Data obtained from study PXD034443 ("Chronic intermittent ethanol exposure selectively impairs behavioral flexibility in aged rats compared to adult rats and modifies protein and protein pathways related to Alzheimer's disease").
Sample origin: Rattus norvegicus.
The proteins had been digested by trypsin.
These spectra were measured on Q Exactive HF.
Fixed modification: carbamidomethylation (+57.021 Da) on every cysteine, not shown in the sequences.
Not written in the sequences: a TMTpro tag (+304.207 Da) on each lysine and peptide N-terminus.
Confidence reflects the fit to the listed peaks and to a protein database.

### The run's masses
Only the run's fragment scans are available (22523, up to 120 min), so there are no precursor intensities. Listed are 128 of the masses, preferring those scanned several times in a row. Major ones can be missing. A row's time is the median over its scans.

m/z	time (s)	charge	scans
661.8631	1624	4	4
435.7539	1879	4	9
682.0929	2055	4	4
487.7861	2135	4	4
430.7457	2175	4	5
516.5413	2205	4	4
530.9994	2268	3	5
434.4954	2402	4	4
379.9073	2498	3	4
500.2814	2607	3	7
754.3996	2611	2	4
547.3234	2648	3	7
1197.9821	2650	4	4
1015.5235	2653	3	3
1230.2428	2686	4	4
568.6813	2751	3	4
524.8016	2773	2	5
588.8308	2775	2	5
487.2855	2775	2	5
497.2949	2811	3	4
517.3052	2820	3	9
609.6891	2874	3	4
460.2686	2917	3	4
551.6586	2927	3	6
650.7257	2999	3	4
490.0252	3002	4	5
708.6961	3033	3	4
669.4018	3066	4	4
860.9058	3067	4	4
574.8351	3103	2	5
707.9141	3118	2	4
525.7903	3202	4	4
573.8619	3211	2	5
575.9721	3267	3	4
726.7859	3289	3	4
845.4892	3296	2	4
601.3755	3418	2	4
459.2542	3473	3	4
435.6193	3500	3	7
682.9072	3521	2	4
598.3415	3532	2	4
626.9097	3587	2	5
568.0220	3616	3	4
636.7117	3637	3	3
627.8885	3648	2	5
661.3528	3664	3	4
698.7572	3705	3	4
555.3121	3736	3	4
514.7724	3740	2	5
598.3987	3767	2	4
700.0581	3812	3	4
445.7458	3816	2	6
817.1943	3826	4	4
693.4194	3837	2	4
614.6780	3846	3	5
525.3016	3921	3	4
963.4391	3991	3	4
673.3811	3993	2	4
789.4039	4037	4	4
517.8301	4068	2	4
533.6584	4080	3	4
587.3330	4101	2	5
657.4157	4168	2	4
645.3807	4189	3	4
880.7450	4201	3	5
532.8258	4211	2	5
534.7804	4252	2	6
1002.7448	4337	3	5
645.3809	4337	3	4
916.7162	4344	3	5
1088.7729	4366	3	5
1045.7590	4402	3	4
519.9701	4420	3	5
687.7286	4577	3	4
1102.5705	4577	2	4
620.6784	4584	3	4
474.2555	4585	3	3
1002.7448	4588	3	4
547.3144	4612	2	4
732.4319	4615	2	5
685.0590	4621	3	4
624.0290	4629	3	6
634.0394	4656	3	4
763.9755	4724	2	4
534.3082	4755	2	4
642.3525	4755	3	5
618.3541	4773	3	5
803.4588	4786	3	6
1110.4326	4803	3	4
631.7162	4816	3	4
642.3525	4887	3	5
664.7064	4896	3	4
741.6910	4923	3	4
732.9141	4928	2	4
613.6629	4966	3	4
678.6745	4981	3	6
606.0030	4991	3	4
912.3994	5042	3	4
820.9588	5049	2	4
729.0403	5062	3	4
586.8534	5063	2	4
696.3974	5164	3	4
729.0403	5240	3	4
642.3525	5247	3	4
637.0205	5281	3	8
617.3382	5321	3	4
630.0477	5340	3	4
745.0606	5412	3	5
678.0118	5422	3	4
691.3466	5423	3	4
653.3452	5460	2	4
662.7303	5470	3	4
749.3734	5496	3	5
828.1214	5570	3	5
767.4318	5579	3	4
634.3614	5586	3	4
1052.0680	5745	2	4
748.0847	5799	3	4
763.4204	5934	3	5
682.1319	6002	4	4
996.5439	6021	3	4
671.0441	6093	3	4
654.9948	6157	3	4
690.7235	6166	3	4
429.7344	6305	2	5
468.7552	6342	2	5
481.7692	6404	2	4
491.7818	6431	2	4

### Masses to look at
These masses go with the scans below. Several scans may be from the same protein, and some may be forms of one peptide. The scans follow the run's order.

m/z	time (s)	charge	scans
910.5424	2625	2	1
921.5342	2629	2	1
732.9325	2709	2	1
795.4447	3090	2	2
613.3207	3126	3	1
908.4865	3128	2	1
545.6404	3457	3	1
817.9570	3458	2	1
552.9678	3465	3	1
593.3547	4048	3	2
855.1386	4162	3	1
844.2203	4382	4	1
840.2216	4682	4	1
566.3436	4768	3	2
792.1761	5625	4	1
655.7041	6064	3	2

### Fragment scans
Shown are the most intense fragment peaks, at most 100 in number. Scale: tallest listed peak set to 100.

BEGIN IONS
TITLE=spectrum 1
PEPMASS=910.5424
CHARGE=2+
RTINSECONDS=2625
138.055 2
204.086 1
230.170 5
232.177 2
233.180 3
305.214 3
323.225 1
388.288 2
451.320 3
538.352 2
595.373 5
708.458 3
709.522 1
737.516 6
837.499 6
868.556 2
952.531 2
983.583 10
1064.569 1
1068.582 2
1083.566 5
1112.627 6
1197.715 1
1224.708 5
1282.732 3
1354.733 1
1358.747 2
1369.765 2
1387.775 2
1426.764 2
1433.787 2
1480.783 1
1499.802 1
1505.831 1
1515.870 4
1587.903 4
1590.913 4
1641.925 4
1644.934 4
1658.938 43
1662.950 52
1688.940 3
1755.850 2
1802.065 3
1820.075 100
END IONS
Peaks accounted for:
451.320 y1 +K
538.352 y2 +S
595.373 y3 +G
708.458 y4 +L
837.499 y5 +E
952.531 y6 +D
1083.566 y7 +M
737.516 b1 +K
868.556 b2 +M
983.583 b3 +D
1112.627 b4 +E
1282.732 b6 +LG
1369.765 b7 +S
709.522 a1
1820.075 precursor
305.214 whole tag
Candidate: KMDELGSK
Confidence: almost certain
Not ruled out: none
Protein: Claudin-11 (Cldn11, Q99P82)

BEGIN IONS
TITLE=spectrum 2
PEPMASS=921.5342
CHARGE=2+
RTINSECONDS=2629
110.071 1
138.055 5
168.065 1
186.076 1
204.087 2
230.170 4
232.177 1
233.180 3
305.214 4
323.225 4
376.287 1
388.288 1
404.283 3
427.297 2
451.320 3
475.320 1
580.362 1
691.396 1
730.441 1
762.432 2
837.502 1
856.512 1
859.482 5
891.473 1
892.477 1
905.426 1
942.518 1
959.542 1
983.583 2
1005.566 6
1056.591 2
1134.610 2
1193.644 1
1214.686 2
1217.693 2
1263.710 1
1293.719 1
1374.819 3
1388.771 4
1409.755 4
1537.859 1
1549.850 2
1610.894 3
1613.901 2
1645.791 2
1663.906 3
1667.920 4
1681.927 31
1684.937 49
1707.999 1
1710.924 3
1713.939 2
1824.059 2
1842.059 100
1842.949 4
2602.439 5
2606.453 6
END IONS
Peaks accounted for:
451.320 y1 +K
859.482 y5
983.583 b3 +KMD
1134.610 b4 +E(na)
1842.059 precursor
305.214 whole tag
Candidate: KMDELGSK and a sodium ion in place of a proton (+21.982 Da), position not fixed by the fragments
Confidence: less likely
Not ruled out: none
Protein: Claudin-11 (Cldn11, Q99P82), if the peptide is right

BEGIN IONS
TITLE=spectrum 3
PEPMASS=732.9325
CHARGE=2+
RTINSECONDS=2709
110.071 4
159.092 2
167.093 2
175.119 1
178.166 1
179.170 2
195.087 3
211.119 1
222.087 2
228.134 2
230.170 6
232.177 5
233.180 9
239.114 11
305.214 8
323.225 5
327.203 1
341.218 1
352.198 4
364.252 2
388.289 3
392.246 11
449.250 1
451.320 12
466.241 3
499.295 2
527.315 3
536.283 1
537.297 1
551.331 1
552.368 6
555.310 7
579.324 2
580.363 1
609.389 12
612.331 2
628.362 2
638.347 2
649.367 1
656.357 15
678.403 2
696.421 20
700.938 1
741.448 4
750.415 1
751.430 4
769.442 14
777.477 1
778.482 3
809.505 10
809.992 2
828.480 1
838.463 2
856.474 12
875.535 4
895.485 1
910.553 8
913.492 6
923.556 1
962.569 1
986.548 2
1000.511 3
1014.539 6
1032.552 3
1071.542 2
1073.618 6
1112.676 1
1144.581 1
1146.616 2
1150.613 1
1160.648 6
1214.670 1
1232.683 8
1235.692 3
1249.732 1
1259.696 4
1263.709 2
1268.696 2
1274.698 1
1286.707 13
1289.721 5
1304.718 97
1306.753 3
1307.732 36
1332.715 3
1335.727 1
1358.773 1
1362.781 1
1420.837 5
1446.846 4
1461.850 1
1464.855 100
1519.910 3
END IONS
Peaks accounted for:
451.320 y1 +K
552.368 y2 +T
609.389 y3 +G
696.421 y4 +S
809.505 y5 +L
910.553 y6 +T
1073.618 y7 +Y
392.246 b1 +S
555.310 b2 +Y
656.357 b3 +T
769.442 b4 +L
856.474 b5 +S
913.492 b6 +G
1014.539 b7 +T
537.297 b2-H2O
638.347 b3-H2O
751.430 b4-H2O
838.463 b5-H2O
895.485 b6-H2O
364.252 a1
527.315 a2
628.362 a3
741.448 a4
828.480 a5
986.548 a7
1464.855 precursor
305.214 whole tag
Candidate: SYTLSGTK
Confidence: almost certain
Not ruled out: none
Protein: Glutaryl-CoA dehydrogenase, mitochondrial (Gcdh, A6IY64)

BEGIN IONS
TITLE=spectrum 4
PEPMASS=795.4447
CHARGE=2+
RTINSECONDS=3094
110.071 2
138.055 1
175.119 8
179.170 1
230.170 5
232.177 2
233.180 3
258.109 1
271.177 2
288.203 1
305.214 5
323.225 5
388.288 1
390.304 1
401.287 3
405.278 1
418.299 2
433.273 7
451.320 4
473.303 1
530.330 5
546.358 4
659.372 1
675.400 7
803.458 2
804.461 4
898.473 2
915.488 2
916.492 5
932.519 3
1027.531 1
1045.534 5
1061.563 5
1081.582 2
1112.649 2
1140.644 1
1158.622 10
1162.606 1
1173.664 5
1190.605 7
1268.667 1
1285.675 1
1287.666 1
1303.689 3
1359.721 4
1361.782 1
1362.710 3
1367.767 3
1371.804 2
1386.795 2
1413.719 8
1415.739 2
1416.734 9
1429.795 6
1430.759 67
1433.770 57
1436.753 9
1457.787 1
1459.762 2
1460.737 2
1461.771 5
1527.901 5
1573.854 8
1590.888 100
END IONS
Peaks accounted for:
175.119 y1 +R
288.203 y2 +L
401.287 y3 +I
530.330 y4 +E
659.372 y5 +E
915.488 y7 +QQ
433.273 b1 +Q
546.358 b2 +L
675.400 b3 +E
803.458 b4 +Q
271.177 y2-NH3
405.278 a1
305.214 whole tag
Candidate: QLEQQEEILR
Confidence: highly likely
Not ruled out: none
Protein: Endoplasmic reticulum lectin (Erlec1, A6JQD3)

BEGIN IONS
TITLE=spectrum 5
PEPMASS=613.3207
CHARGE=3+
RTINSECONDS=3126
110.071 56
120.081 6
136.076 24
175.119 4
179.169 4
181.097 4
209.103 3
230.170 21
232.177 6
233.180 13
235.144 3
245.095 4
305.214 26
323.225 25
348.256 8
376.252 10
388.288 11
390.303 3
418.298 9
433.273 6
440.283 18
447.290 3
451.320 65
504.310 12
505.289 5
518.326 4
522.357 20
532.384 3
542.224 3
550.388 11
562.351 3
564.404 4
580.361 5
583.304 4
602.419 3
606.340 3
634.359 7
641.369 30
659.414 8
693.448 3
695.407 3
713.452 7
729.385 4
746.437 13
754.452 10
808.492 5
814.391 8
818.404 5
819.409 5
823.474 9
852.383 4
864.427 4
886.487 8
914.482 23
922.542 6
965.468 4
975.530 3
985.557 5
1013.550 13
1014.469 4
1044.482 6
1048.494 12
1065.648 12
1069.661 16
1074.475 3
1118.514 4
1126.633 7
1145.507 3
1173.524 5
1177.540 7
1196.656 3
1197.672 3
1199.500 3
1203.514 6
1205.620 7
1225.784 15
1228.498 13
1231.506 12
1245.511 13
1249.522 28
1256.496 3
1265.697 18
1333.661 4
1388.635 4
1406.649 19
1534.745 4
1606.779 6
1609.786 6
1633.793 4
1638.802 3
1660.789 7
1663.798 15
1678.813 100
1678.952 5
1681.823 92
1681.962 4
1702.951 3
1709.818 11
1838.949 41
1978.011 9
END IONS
Peaks accounted for:
451.320 y1 +K
580.361 y2 +E
693.448 y3 +I
1333.661 y8
376.252 b1 +A
505.289 b2 +E
1014.469 b6
1145.507 b7 +M
562.351 y2-H2O
348.256 a1
606.340 a3
305.214 whole tag
Candidate: AEETEQMIEK, carrying a sodium ion in place of a proton (+21.982 Da) at an undetermined site
Confidence: about even
Not ruled out: none
Protein: Vesicle amine transport 1-like (Vat1l, M0R3N4), if the peptide is right

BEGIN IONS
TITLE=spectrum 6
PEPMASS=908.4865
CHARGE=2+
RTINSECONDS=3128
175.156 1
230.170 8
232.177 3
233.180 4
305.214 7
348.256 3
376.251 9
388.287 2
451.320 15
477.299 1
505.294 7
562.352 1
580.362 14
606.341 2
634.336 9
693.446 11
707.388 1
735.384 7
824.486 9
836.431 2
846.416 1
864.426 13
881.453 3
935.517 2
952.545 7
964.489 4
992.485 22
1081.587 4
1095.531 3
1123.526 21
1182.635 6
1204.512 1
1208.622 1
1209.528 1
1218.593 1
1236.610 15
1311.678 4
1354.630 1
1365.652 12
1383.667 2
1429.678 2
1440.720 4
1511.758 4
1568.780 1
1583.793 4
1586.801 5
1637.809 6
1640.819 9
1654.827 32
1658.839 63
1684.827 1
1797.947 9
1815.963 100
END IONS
Peaks accounted for:
451.320 y1 +K
580.362 y2 +E
693.446 y3 +I
824.486 y4 +M
952.545 y5 +Q
1081.587 y6 +E
1182.635 y7 +T
1311.678 y8 +E
1440.720 y9 +E
376.251 b1 +A
505.294 b2 +E
634.336 b3 +E
735.384 b4 +T
864.426 b5 +E
992.485 b6 +Q
1123.526 b7 +M
1236.610 b8 +I
1365.652 b9 +E
562.352 y2-H2O
935.517 y5-NH3
846.416 b5-H2O
1218.593 b8-H2O
348.256 a1
477.299 a2
606.341 a3
707.388 a4
836.431 a5
964.489 a6
1095.531 a7
1208.622 a8
1815.963 precursor
305.214 whole tag
Candidate: AEETEQMIEK
Confidence: almost certain
Not ruled out: none
Protein: Vesicle amine transport 1-like (Vat1l, M0R3N4)

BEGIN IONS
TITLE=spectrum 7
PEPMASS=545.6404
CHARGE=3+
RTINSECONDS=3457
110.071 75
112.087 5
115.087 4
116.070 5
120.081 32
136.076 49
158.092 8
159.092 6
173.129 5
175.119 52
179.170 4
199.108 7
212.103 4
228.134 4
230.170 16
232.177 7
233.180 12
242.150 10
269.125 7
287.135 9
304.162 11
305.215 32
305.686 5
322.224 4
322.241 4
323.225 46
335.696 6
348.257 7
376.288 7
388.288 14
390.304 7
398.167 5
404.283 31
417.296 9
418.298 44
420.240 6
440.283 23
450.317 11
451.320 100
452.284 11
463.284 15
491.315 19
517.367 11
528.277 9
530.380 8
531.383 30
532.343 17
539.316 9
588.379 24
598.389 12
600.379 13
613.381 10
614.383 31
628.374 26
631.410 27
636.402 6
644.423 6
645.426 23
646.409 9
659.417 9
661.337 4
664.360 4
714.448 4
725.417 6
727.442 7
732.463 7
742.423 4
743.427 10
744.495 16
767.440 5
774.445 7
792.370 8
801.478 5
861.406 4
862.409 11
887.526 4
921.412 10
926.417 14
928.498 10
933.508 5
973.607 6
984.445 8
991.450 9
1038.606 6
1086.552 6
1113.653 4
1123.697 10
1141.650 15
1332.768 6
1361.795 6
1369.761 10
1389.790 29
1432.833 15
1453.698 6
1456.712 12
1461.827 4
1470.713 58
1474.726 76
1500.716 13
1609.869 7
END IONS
Peaks accounted for:
451.320 y1 +K
614.383 y2 +Y
743.427 y3 +E
418.298 b1 +L
531.383 b2 +L
645.426 b3 +N
732.463 b4 +S
725.417 y3-H2O
714.448 b4-H2O
390.304 a1
136.076 Y immonium
305.215 whole tag
Candidate: LLNSCEYK
Confidence: almost certain
Not ruled out: none
Protein: T-kininogen 2 (P08932) (or a close relative)

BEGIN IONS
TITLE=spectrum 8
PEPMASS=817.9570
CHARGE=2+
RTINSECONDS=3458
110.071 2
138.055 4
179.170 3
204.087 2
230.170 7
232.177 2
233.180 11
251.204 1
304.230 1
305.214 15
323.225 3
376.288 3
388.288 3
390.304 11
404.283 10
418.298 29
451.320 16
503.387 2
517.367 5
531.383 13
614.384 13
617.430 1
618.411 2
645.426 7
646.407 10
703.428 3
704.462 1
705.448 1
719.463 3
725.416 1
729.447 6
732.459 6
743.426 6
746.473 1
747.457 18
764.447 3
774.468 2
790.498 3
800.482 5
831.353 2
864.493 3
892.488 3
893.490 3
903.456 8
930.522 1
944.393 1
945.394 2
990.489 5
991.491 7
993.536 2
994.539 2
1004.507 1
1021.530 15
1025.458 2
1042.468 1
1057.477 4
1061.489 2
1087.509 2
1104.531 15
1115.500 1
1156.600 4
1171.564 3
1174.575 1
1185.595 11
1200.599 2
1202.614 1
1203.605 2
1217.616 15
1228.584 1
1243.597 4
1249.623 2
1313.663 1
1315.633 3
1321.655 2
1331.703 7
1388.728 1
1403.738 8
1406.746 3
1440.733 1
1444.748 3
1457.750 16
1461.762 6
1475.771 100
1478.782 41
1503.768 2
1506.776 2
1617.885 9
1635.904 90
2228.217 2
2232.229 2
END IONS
Same neutral mass as scan 7, at another charge and at about the same time. Recurring here: that scan's b1, b2, b3, b4, y1, y2 and y3.
Peaks accounted for:
451.320 y1 +K
614.384 y2 +Y
743.426 y3 +E
903.456 y4 +C
990.489 y5 +S
1104.531 y6 +N
1217.616 y7 +L
418.298 b1 +L
531.383 b2 +L
645.426 b3 +N
732.459 b4 +S
892.488 b5 +C
1021.530 b6 +E
725.416 y3-H2O
1087.509 y6-NH3
1200.599 y7-NH3
1004.507 b6-NH3
390.304 a1
503.387 a2
617.430 a3
704.462 a4
864.493 a5
993.536 a6
305.214 whole tag
Candidate: LLNSCEYK
Confidence: almost certain
Not ruled out: none
Protein: T-kininogen 2 (P08932) (or a close relative)

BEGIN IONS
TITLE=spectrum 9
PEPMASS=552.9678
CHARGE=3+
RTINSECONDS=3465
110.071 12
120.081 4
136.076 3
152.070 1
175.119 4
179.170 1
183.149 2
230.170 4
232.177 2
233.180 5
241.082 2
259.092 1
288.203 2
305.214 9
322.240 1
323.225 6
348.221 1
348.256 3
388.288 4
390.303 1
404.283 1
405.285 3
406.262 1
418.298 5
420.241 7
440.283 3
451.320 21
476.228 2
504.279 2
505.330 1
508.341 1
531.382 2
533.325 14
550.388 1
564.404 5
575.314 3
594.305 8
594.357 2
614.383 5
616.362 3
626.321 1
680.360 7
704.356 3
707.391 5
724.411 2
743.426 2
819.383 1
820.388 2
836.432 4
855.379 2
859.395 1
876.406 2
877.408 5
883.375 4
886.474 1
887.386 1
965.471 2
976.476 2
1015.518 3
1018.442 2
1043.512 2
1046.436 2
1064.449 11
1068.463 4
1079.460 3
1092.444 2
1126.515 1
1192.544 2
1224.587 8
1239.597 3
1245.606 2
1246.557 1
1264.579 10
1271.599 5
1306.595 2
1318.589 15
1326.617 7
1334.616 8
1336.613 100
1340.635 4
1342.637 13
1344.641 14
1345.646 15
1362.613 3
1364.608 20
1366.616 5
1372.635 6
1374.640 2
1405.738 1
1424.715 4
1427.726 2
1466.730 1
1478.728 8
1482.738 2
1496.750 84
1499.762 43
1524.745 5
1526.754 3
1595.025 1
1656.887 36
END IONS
Peaks accounted for:
451.320 y1 +K
614.383 y2 +Y
1126.515 y6
1239.597 y7 +L
418.298 b1 +L
531.382 b2 +L
1043.512 b6
390.303 a1
1015.518 a6
1656.887 precursor
136.076 Y immonium
305.214 whole tag
Candidate: LLNSCEYK plus a sodium ion in place of a proton (+21.982 Da), site not determined
Confidence: less likely
Not ruled out: none
Protein: T-kininogen 2 (P08932) (or a close relative), if the peptide is right

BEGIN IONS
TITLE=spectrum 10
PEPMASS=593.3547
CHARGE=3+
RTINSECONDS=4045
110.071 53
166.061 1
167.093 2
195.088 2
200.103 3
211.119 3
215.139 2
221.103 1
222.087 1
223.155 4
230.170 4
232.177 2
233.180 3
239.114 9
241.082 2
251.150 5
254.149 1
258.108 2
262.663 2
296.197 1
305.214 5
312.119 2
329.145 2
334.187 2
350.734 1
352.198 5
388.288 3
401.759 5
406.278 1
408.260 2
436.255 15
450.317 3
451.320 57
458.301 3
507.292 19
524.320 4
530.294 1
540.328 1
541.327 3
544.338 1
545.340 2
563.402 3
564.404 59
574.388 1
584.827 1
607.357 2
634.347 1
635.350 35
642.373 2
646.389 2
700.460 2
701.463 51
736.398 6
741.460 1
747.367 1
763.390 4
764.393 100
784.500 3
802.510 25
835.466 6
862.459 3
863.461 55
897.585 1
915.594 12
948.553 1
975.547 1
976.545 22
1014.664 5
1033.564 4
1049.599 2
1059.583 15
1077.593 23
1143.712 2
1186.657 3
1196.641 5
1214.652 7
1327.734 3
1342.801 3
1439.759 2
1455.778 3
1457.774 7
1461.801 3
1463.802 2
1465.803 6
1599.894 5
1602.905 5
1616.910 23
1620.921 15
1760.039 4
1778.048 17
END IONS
Peaks accounted for:
451.320 y1 +K
564.404 y2 +L
701.463 y3 +H
802.510 y4 +T
401.759 y4 2+
915.594 y5 +L
458.301 y5 2+
1014.664 y6 +V
1143.712 y7 +E
1342.801 y9 +AQ
436.255 b1 +M
507.292 b2 +A
635.350 b3 +Q
764.393 b4 +E
863.461 b5 +V
976.545 b6 +L
1077.593 b7 +T
1214.652 b8 +H
1327.734 b9 +L
784.500 y4-H2O
897.585 y5-H2O
747.367 b4-NH3
1059.583 b7-H2O
1196.641 b8-H2O
408.260 a1
607.357 a3
736.398 a4
835.466 a5
948.553 a6
1049.599 a7
1186.657 a8
1778.048 precursor
200.103 int(AQ)
211.119 int(TH-CO)
215.139 int(LT)
221.103 int(TH-H2O)
223.155 int(HL-CO)
239.114 int(TH)
251.150 int(HL)
258.108 int(QE)
329.145 int(AQE)
334.187 int(LTH-H2O)
352.198 int(LTH)
110.071 H immonium
305.214 whole tag
Candidate: MAQEVLTHLK
Confidence: almost certain
Not ruled out: none
Protein: Exportin-1 (Xpo1, Q80U96)

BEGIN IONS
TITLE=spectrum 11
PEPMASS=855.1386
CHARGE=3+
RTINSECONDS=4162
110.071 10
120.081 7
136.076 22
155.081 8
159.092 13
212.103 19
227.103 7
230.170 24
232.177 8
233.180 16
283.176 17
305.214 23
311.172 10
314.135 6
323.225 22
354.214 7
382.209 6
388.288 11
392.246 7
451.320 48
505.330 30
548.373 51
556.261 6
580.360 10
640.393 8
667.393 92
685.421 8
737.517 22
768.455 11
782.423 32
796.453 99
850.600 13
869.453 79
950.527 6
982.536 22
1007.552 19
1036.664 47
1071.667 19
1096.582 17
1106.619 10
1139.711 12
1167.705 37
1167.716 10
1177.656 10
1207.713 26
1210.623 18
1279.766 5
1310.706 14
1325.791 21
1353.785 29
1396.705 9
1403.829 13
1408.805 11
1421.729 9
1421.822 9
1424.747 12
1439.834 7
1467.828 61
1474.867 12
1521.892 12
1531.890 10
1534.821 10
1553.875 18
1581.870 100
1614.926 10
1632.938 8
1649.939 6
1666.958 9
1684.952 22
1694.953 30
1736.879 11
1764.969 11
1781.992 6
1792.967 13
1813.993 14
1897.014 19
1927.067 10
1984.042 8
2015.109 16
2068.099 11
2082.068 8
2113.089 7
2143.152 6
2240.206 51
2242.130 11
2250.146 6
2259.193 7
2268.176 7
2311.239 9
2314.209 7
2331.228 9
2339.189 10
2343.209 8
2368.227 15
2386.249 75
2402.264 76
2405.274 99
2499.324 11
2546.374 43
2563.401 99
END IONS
Peaks accounted for:
451.320 y1 +K
580.360 y2 +E
667.393 y3 +S
782.423 y4 +D
869.453 y5 +S
982.536 y6 +L
1096.582 y7 +N
1210.623 y8 +N
1396.705 y9 +W
737.517 b1 +K
850.600 b2 +L
1036.664 b4 +GE
1167.705 b5 +M
1353.785 b6 +W
1467.828 b7 +N
1581.870 b8 +N
1694.953 b9 +L
1781.992 b10 +S
1897.014 b11 +D
1984.042 b12 +S
2113.089 b13 +E
1764.969 b10-NH3
1139.711 a5
1325.791 a6
1439.834 a7
1553.875 a8
1666.958 a9
2563.401 precursor
159.092 W immonium
305.214 whole tag
Candidate: KLGEMWNNLSDSEK
Confidence: almost certain
Not ruled out: none
Protein: High mobility group box 3 like 1 (Hmgb3, A0A0G2JVF5)

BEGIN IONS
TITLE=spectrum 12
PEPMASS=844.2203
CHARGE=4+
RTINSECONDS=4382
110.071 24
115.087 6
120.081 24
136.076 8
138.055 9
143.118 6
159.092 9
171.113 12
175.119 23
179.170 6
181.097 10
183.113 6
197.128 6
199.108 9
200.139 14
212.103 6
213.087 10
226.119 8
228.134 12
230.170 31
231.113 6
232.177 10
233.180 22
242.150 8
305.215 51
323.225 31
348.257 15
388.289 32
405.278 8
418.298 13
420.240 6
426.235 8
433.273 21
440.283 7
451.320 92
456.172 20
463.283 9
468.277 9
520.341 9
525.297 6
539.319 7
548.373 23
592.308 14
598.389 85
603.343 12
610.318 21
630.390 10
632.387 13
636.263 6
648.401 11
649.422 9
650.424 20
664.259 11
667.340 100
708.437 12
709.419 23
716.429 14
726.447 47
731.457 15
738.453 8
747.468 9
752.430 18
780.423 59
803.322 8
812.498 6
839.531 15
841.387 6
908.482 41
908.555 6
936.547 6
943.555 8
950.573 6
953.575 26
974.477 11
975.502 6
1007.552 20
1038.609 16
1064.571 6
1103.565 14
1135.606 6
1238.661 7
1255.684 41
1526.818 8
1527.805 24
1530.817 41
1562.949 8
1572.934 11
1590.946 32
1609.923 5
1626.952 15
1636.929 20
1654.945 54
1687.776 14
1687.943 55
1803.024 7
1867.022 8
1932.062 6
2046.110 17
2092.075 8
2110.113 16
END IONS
Peaks accounted for:
451.320 y1 +K
598.389 y2 +F
726.447 y3 +Q
839.531 y4 +L
953.575 y5 +N
463.283 b2 +GT
610.318 b3 +M(ox)
667.340 b4 +G
780.423 b5 +L
908.482 b6 +Q
1007.552 b7 +V
1064.571 b8 +G
1135.606 b9 +A
1654.945 b11 +SK
1867.022 b13 +PD
2110.113 b15 +EN
708.437 y3-H2O
709.419 y3-NH3
936.547 y5-NH3
592.308 b3-H2O
603.343 b4-CH4SO
716.429 b5-CH4SO
943.555 b7-CH4SO
1590.946 b11-CH4SO
1636.929 b11-H2O
1803.024 b13-CH4SO
1932.062 b14-CH4SO
2046.110 b15-CH4SO
752.430 a5
1626.952 a11
228.134 int(VGA)
426.235 int(NPTI)
456.172 int(PDEN)
539.319 int(PTINL)
648.401 int(GASK)
120.081 F immonium
305.215 whole tag
Candidate: GTM(ox)GLQVGASKPDENPTINLQFK
Confidence: almost certain
Not ruled out: none
Protein: AP-3 complex subunit mu-2 (Ap3m2, P53678)

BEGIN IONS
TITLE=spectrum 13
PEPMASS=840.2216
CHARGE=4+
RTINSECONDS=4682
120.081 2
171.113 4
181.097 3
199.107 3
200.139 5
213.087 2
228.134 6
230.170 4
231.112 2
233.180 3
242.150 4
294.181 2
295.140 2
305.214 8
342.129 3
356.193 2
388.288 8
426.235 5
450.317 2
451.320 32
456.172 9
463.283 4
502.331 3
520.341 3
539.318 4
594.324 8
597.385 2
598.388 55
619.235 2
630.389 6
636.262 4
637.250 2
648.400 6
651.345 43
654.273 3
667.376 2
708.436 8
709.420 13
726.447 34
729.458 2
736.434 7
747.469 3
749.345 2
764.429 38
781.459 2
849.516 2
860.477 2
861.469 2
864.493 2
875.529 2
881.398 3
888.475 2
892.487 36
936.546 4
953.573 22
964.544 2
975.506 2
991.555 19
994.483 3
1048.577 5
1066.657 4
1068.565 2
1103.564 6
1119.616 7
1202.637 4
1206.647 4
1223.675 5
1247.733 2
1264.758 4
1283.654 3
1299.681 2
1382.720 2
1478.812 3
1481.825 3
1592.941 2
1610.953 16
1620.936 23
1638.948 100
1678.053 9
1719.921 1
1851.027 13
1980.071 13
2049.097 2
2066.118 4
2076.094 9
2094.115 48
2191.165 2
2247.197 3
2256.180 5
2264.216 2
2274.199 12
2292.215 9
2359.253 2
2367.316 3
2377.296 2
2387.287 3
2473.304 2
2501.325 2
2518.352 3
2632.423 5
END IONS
Against scan 12, this peptide measures about 15.99 Da lighter. Recurring here: that scan's b2, y1, y2, y3 and y5. Shifted by that mass: that scan's b3 to 594.324, b4 to 651.345, b5 to 764.429, b6 to 892.487, b7 to 991.555.
Peaks accounted for:
451.320 y1 +K
598.388 y2 +F
726.447 y3 +Q
953.573 y5 +NL
1066.657 y6 +I
1264.758 y8 +PT
1719.921 y12
2367.316 y16
463.283 b2 +GT
594.324 b3 +M
651.345 b4 +G
764.429 b5 +L
892.487 b6 +Q
991.555 b7 +V
1048.577 b8 +G
1119.616 b9 +A
1206.647 b10 +S
1638.948 b11 +K
1851.027 b13 +PD
1980.071 b14 +E
2094.115 b15 +N
2191.165 b16 +P
2292.215 b17 +T
2632.423 b20 +INL
708.436 y3-H2O
709.420 y3-NH3
936.546 y5-NH3
1247.733 y8-NH3
1620.936 b11-H2O
2076.094 b15-H2O
2274.199 b17-H2O
2387.287 b18-H2O
2501.325 b19-H2O
736.434 a5
864.493 a6
1610.953 a11
2066.118 a15
2264.216 a17
171.113 int(GL)
181.097 int(PT-H2O)
199.107 int(PT)
200.139 int(QV-CO)
213.087 int(PD)
228.134 int(QV)
242.150 int(LQ)
342.129 int(PDE)
356.193 int(NLQ)
426.235 int(NPTI)
456.172 int(PDEN)
502.331 int(SK-H2O)
520.341 int(SK)
539.318 int(PTINL)
648.400 int(GASK)
654.273 int(PDENPT)
667.376 int(PTINLQ)
120.081 F immonium
305.214 whole tag
Candidate: GTMGLQVGASKPDENPTINLQFK
Confidence: almost certain
Not ruled out: none
Protein: AP-3 complex subunit mu-2 (Ap3m2, P53678)

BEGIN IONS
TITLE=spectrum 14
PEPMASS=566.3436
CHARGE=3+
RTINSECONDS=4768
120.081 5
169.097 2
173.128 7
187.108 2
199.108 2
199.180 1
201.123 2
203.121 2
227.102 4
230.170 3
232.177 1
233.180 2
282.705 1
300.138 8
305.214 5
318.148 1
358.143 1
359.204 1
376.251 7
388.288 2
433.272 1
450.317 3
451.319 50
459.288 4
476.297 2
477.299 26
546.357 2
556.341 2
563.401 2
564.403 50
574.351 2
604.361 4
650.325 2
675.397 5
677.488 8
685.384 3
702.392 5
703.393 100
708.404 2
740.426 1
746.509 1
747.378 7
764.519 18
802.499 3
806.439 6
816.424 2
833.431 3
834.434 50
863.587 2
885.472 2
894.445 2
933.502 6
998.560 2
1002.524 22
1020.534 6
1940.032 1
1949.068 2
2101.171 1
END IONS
Peaks accounted for:
451.319 y1 +K
564.403 y2 +L
282.705 y2 2+
677.488 y3 +L
764.519 y4 +S
863.587 y5 +V
376.251 b1 +A
477.299 b2 +T
574.351 b3 +P
703.393 b4 +E
834.434 b5 +M
933.502 b6 +V
1020.534 b7 +S
746.509 y4-H2O
459.288 b2-H2O
556.341 b3-H2O
685.384 b4-H2O
816.424 b5-H2O
1002.524 b7-H2O
546.357 a3
675.397 a4
806.439 a5
169.097 int(VS-H2O)
173.128 int(SL-CO)
187.108 int(VS)
199.108 int(TP)
201.123 int(SL)
227.102 int(PE)
300.138 int(MVS-H2O)
318.148 int(MVS)
358.143 int(PEM)
305.214 whole tag
Candidate: ATPEMVSLLK
Confidence: almost certain
Not ruled out: none
Protein: Glutaryl-CoA dehydrogenase, mitochondrial (Gcdh, A6IY64)
Likely interfering peptide: LEGVVFPYQPSR/3 at m/z 565.98, with y3 359.204, b3 604.361, y5 650.325, y6 747.378, b5 802.499, y7 894.445

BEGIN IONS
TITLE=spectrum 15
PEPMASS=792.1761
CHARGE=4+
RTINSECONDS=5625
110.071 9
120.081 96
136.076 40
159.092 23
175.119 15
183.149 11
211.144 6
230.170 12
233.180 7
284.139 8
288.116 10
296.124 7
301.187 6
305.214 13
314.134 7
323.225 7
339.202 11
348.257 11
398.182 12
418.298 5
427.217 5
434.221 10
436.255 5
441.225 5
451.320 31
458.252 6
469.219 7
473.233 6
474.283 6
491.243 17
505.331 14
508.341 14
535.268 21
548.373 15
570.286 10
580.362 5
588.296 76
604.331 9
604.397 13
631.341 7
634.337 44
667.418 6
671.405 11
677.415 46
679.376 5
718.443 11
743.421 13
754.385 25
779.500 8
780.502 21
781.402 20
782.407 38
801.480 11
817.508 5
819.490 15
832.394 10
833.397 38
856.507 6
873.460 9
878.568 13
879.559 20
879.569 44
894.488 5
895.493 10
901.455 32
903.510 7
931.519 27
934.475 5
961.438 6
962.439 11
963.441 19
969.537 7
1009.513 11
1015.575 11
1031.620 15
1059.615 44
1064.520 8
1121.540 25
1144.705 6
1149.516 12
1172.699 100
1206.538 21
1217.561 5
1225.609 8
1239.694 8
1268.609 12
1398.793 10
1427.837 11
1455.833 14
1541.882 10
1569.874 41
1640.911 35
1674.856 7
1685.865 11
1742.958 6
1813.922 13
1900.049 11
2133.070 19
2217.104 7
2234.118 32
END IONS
Peaks accounted for:
175.119 y1 +R
458.252 y3 +PW
743.421 y6 +SVV
856.507 y7 +L
1239.694 y11
1674.856 y15
2133.070 y20
2234.118 y21 +T
505.331 b2 +TV
604.397 b3 +V
718.443 b4 +N
819.490 b5 +T
1685.865 b14
1813.922 b15 +Q
441.225 y3-NH3
2217.104 y21-NH3
801.480 b5-H2O
159.092 W immonium
305.214 whole tag
Candidate: TVVNTITGSTNVGDQLPTGQLSVVPWR with a sodium ion in place of a proton (+21.982 Da); the site is not settled
Confidence: about even
Not ruled out: none
Protein: AP-3 complex subunit mu-2 (Ap3m2, P53678), if the peptide is right

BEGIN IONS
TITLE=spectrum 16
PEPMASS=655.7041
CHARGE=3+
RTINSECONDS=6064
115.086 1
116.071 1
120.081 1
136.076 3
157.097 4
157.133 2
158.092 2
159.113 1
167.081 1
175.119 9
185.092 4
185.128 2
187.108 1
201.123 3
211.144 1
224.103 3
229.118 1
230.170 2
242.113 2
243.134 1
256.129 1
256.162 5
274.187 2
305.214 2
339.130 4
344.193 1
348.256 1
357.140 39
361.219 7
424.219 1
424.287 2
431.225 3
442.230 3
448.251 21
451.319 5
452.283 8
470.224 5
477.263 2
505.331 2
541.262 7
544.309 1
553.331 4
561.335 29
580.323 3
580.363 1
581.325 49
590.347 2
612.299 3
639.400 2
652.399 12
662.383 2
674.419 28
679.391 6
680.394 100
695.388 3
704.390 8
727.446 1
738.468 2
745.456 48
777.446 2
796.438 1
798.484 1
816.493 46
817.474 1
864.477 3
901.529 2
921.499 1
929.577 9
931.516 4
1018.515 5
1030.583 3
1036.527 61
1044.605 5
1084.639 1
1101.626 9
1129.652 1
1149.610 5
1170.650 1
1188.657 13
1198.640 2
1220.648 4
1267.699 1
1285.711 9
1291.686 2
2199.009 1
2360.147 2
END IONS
Peaks accounted for:
175.119 y1 +R
274.187 y2 +V
361.219 y3 +S
448.251 y4 +S
561.335 y5 +L
674.419 y6 +L
745.456 y7 +A
816.493 y8 +A
929.577 y9 +L
1044.605 y10 +D
1101.626 y11 +G
1188.657 y12 +S
1285.711 y13 +P
452.283 b1 +F
581.325 b2 +E
680.394 b3 +V
777.446 b4 +P
864.477 b5 +S
921.499 b6 +G
1036.527 b7 +D
1149.610 b8 +L
1220.648 b9 +A
1291.686 b10 +A
158.092 y1-NH3
344.193 y3-NH3
431.225 y4-NH3
544.309 y5-NH3
727.446 y7-H2O
798.484 y8-H2O
1170.650 y12-H2O
1267.699 y13-H2O
662.383 b3-H2O
1018.515 b7-H2O
424.287 a1
553.331 a2
652.399 a3
157.097 int(PS-CO)
157.133 int(LA-CO)
159.113 int(SV-CO)
167.081 int(PS-H2O)
185.092 int(PS)
185.128 int(LA)
187.108 int(SV)
201.123 int(LS)
224.103 int(PSG-H2O)
229.118 int(EV)
242.113 int(PSG)
357.140 int(PSGD)
470.224 int(PSGDL)
541.262 int(PSGDLA)
120.081 F immonium
305.214 whole tag
Candidate: FEVPSGDLAALLSSVR
Confidence: almost certain
Not ruled out: none
Protein: Tyrosine 3-monooxygenase (Th, P04177)

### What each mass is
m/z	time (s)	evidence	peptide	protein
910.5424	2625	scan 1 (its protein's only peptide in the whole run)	KMDELGSK	Cldn11 (rests on one peptide)
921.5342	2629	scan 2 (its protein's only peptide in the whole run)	KMDELGSK with a sodium ion in place of a proton (+21.982 Da) (unlocalised) (only a guess)	Cldn11, if the peptide is right (rests on one peptide)
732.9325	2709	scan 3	SYTLSGTK	Gcdh
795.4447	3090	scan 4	QLEQQEEILR	Erlec1
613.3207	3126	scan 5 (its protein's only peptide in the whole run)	AEETEQMIEK plus a sodium ion in place of a proton (+21.982 Da), site not determined (only a guess)	Vat1l, if the peptide is right (rests on one peptide)
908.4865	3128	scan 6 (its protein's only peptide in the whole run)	AEETEQMIEK	Vat1l (rests on one peptide)
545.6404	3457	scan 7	LLNSCEYK	T-kininogen 2 (P08932) (or a close relative)
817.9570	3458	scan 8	LLNSCEYK	T-kininogen 2 (P08932) (or a close relative)
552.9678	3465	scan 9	LLNSCEYK + a sodium ion in place of a proton (+21.982 Da) (site open) (only a guess)	T-kininogen 2 (P08932) (or a close relative), if the peptide is right
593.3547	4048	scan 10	MAQEVLTHLK	Xpo1
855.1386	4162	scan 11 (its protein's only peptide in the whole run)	KLGEMWNNLSDSEK	Hmgb3 (rests on one peptide)
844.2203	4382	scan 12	GTM(ox)GLQVGASKPDENPTINLQFK	Ap3m2
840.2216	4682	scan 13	GTMGLQVGASKPDENPTINLQFK	Ap3m2
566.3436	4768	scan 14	ATPEMVSLLK	Gcdh
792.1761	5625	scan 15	TVVNTITGSTNVGDQLPTGQLSVVPWR, carrying a sodium ion in place of a proton (+21.982 Da) at an undetermined site (only a guess)	Ap3m2, if the peptide is right
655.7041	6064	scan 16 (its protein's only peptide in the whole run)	FEVPSGDLAALLSSVR	Th (rests on one peptide)

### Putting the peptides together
- Scans 3 and 14: 2 peptides of Glutaryl-CoA dehydrogenase, mitochondrial (Gcdh, A6IY64). These scans cover residues 212-219 and 371-380 of its 447 residues.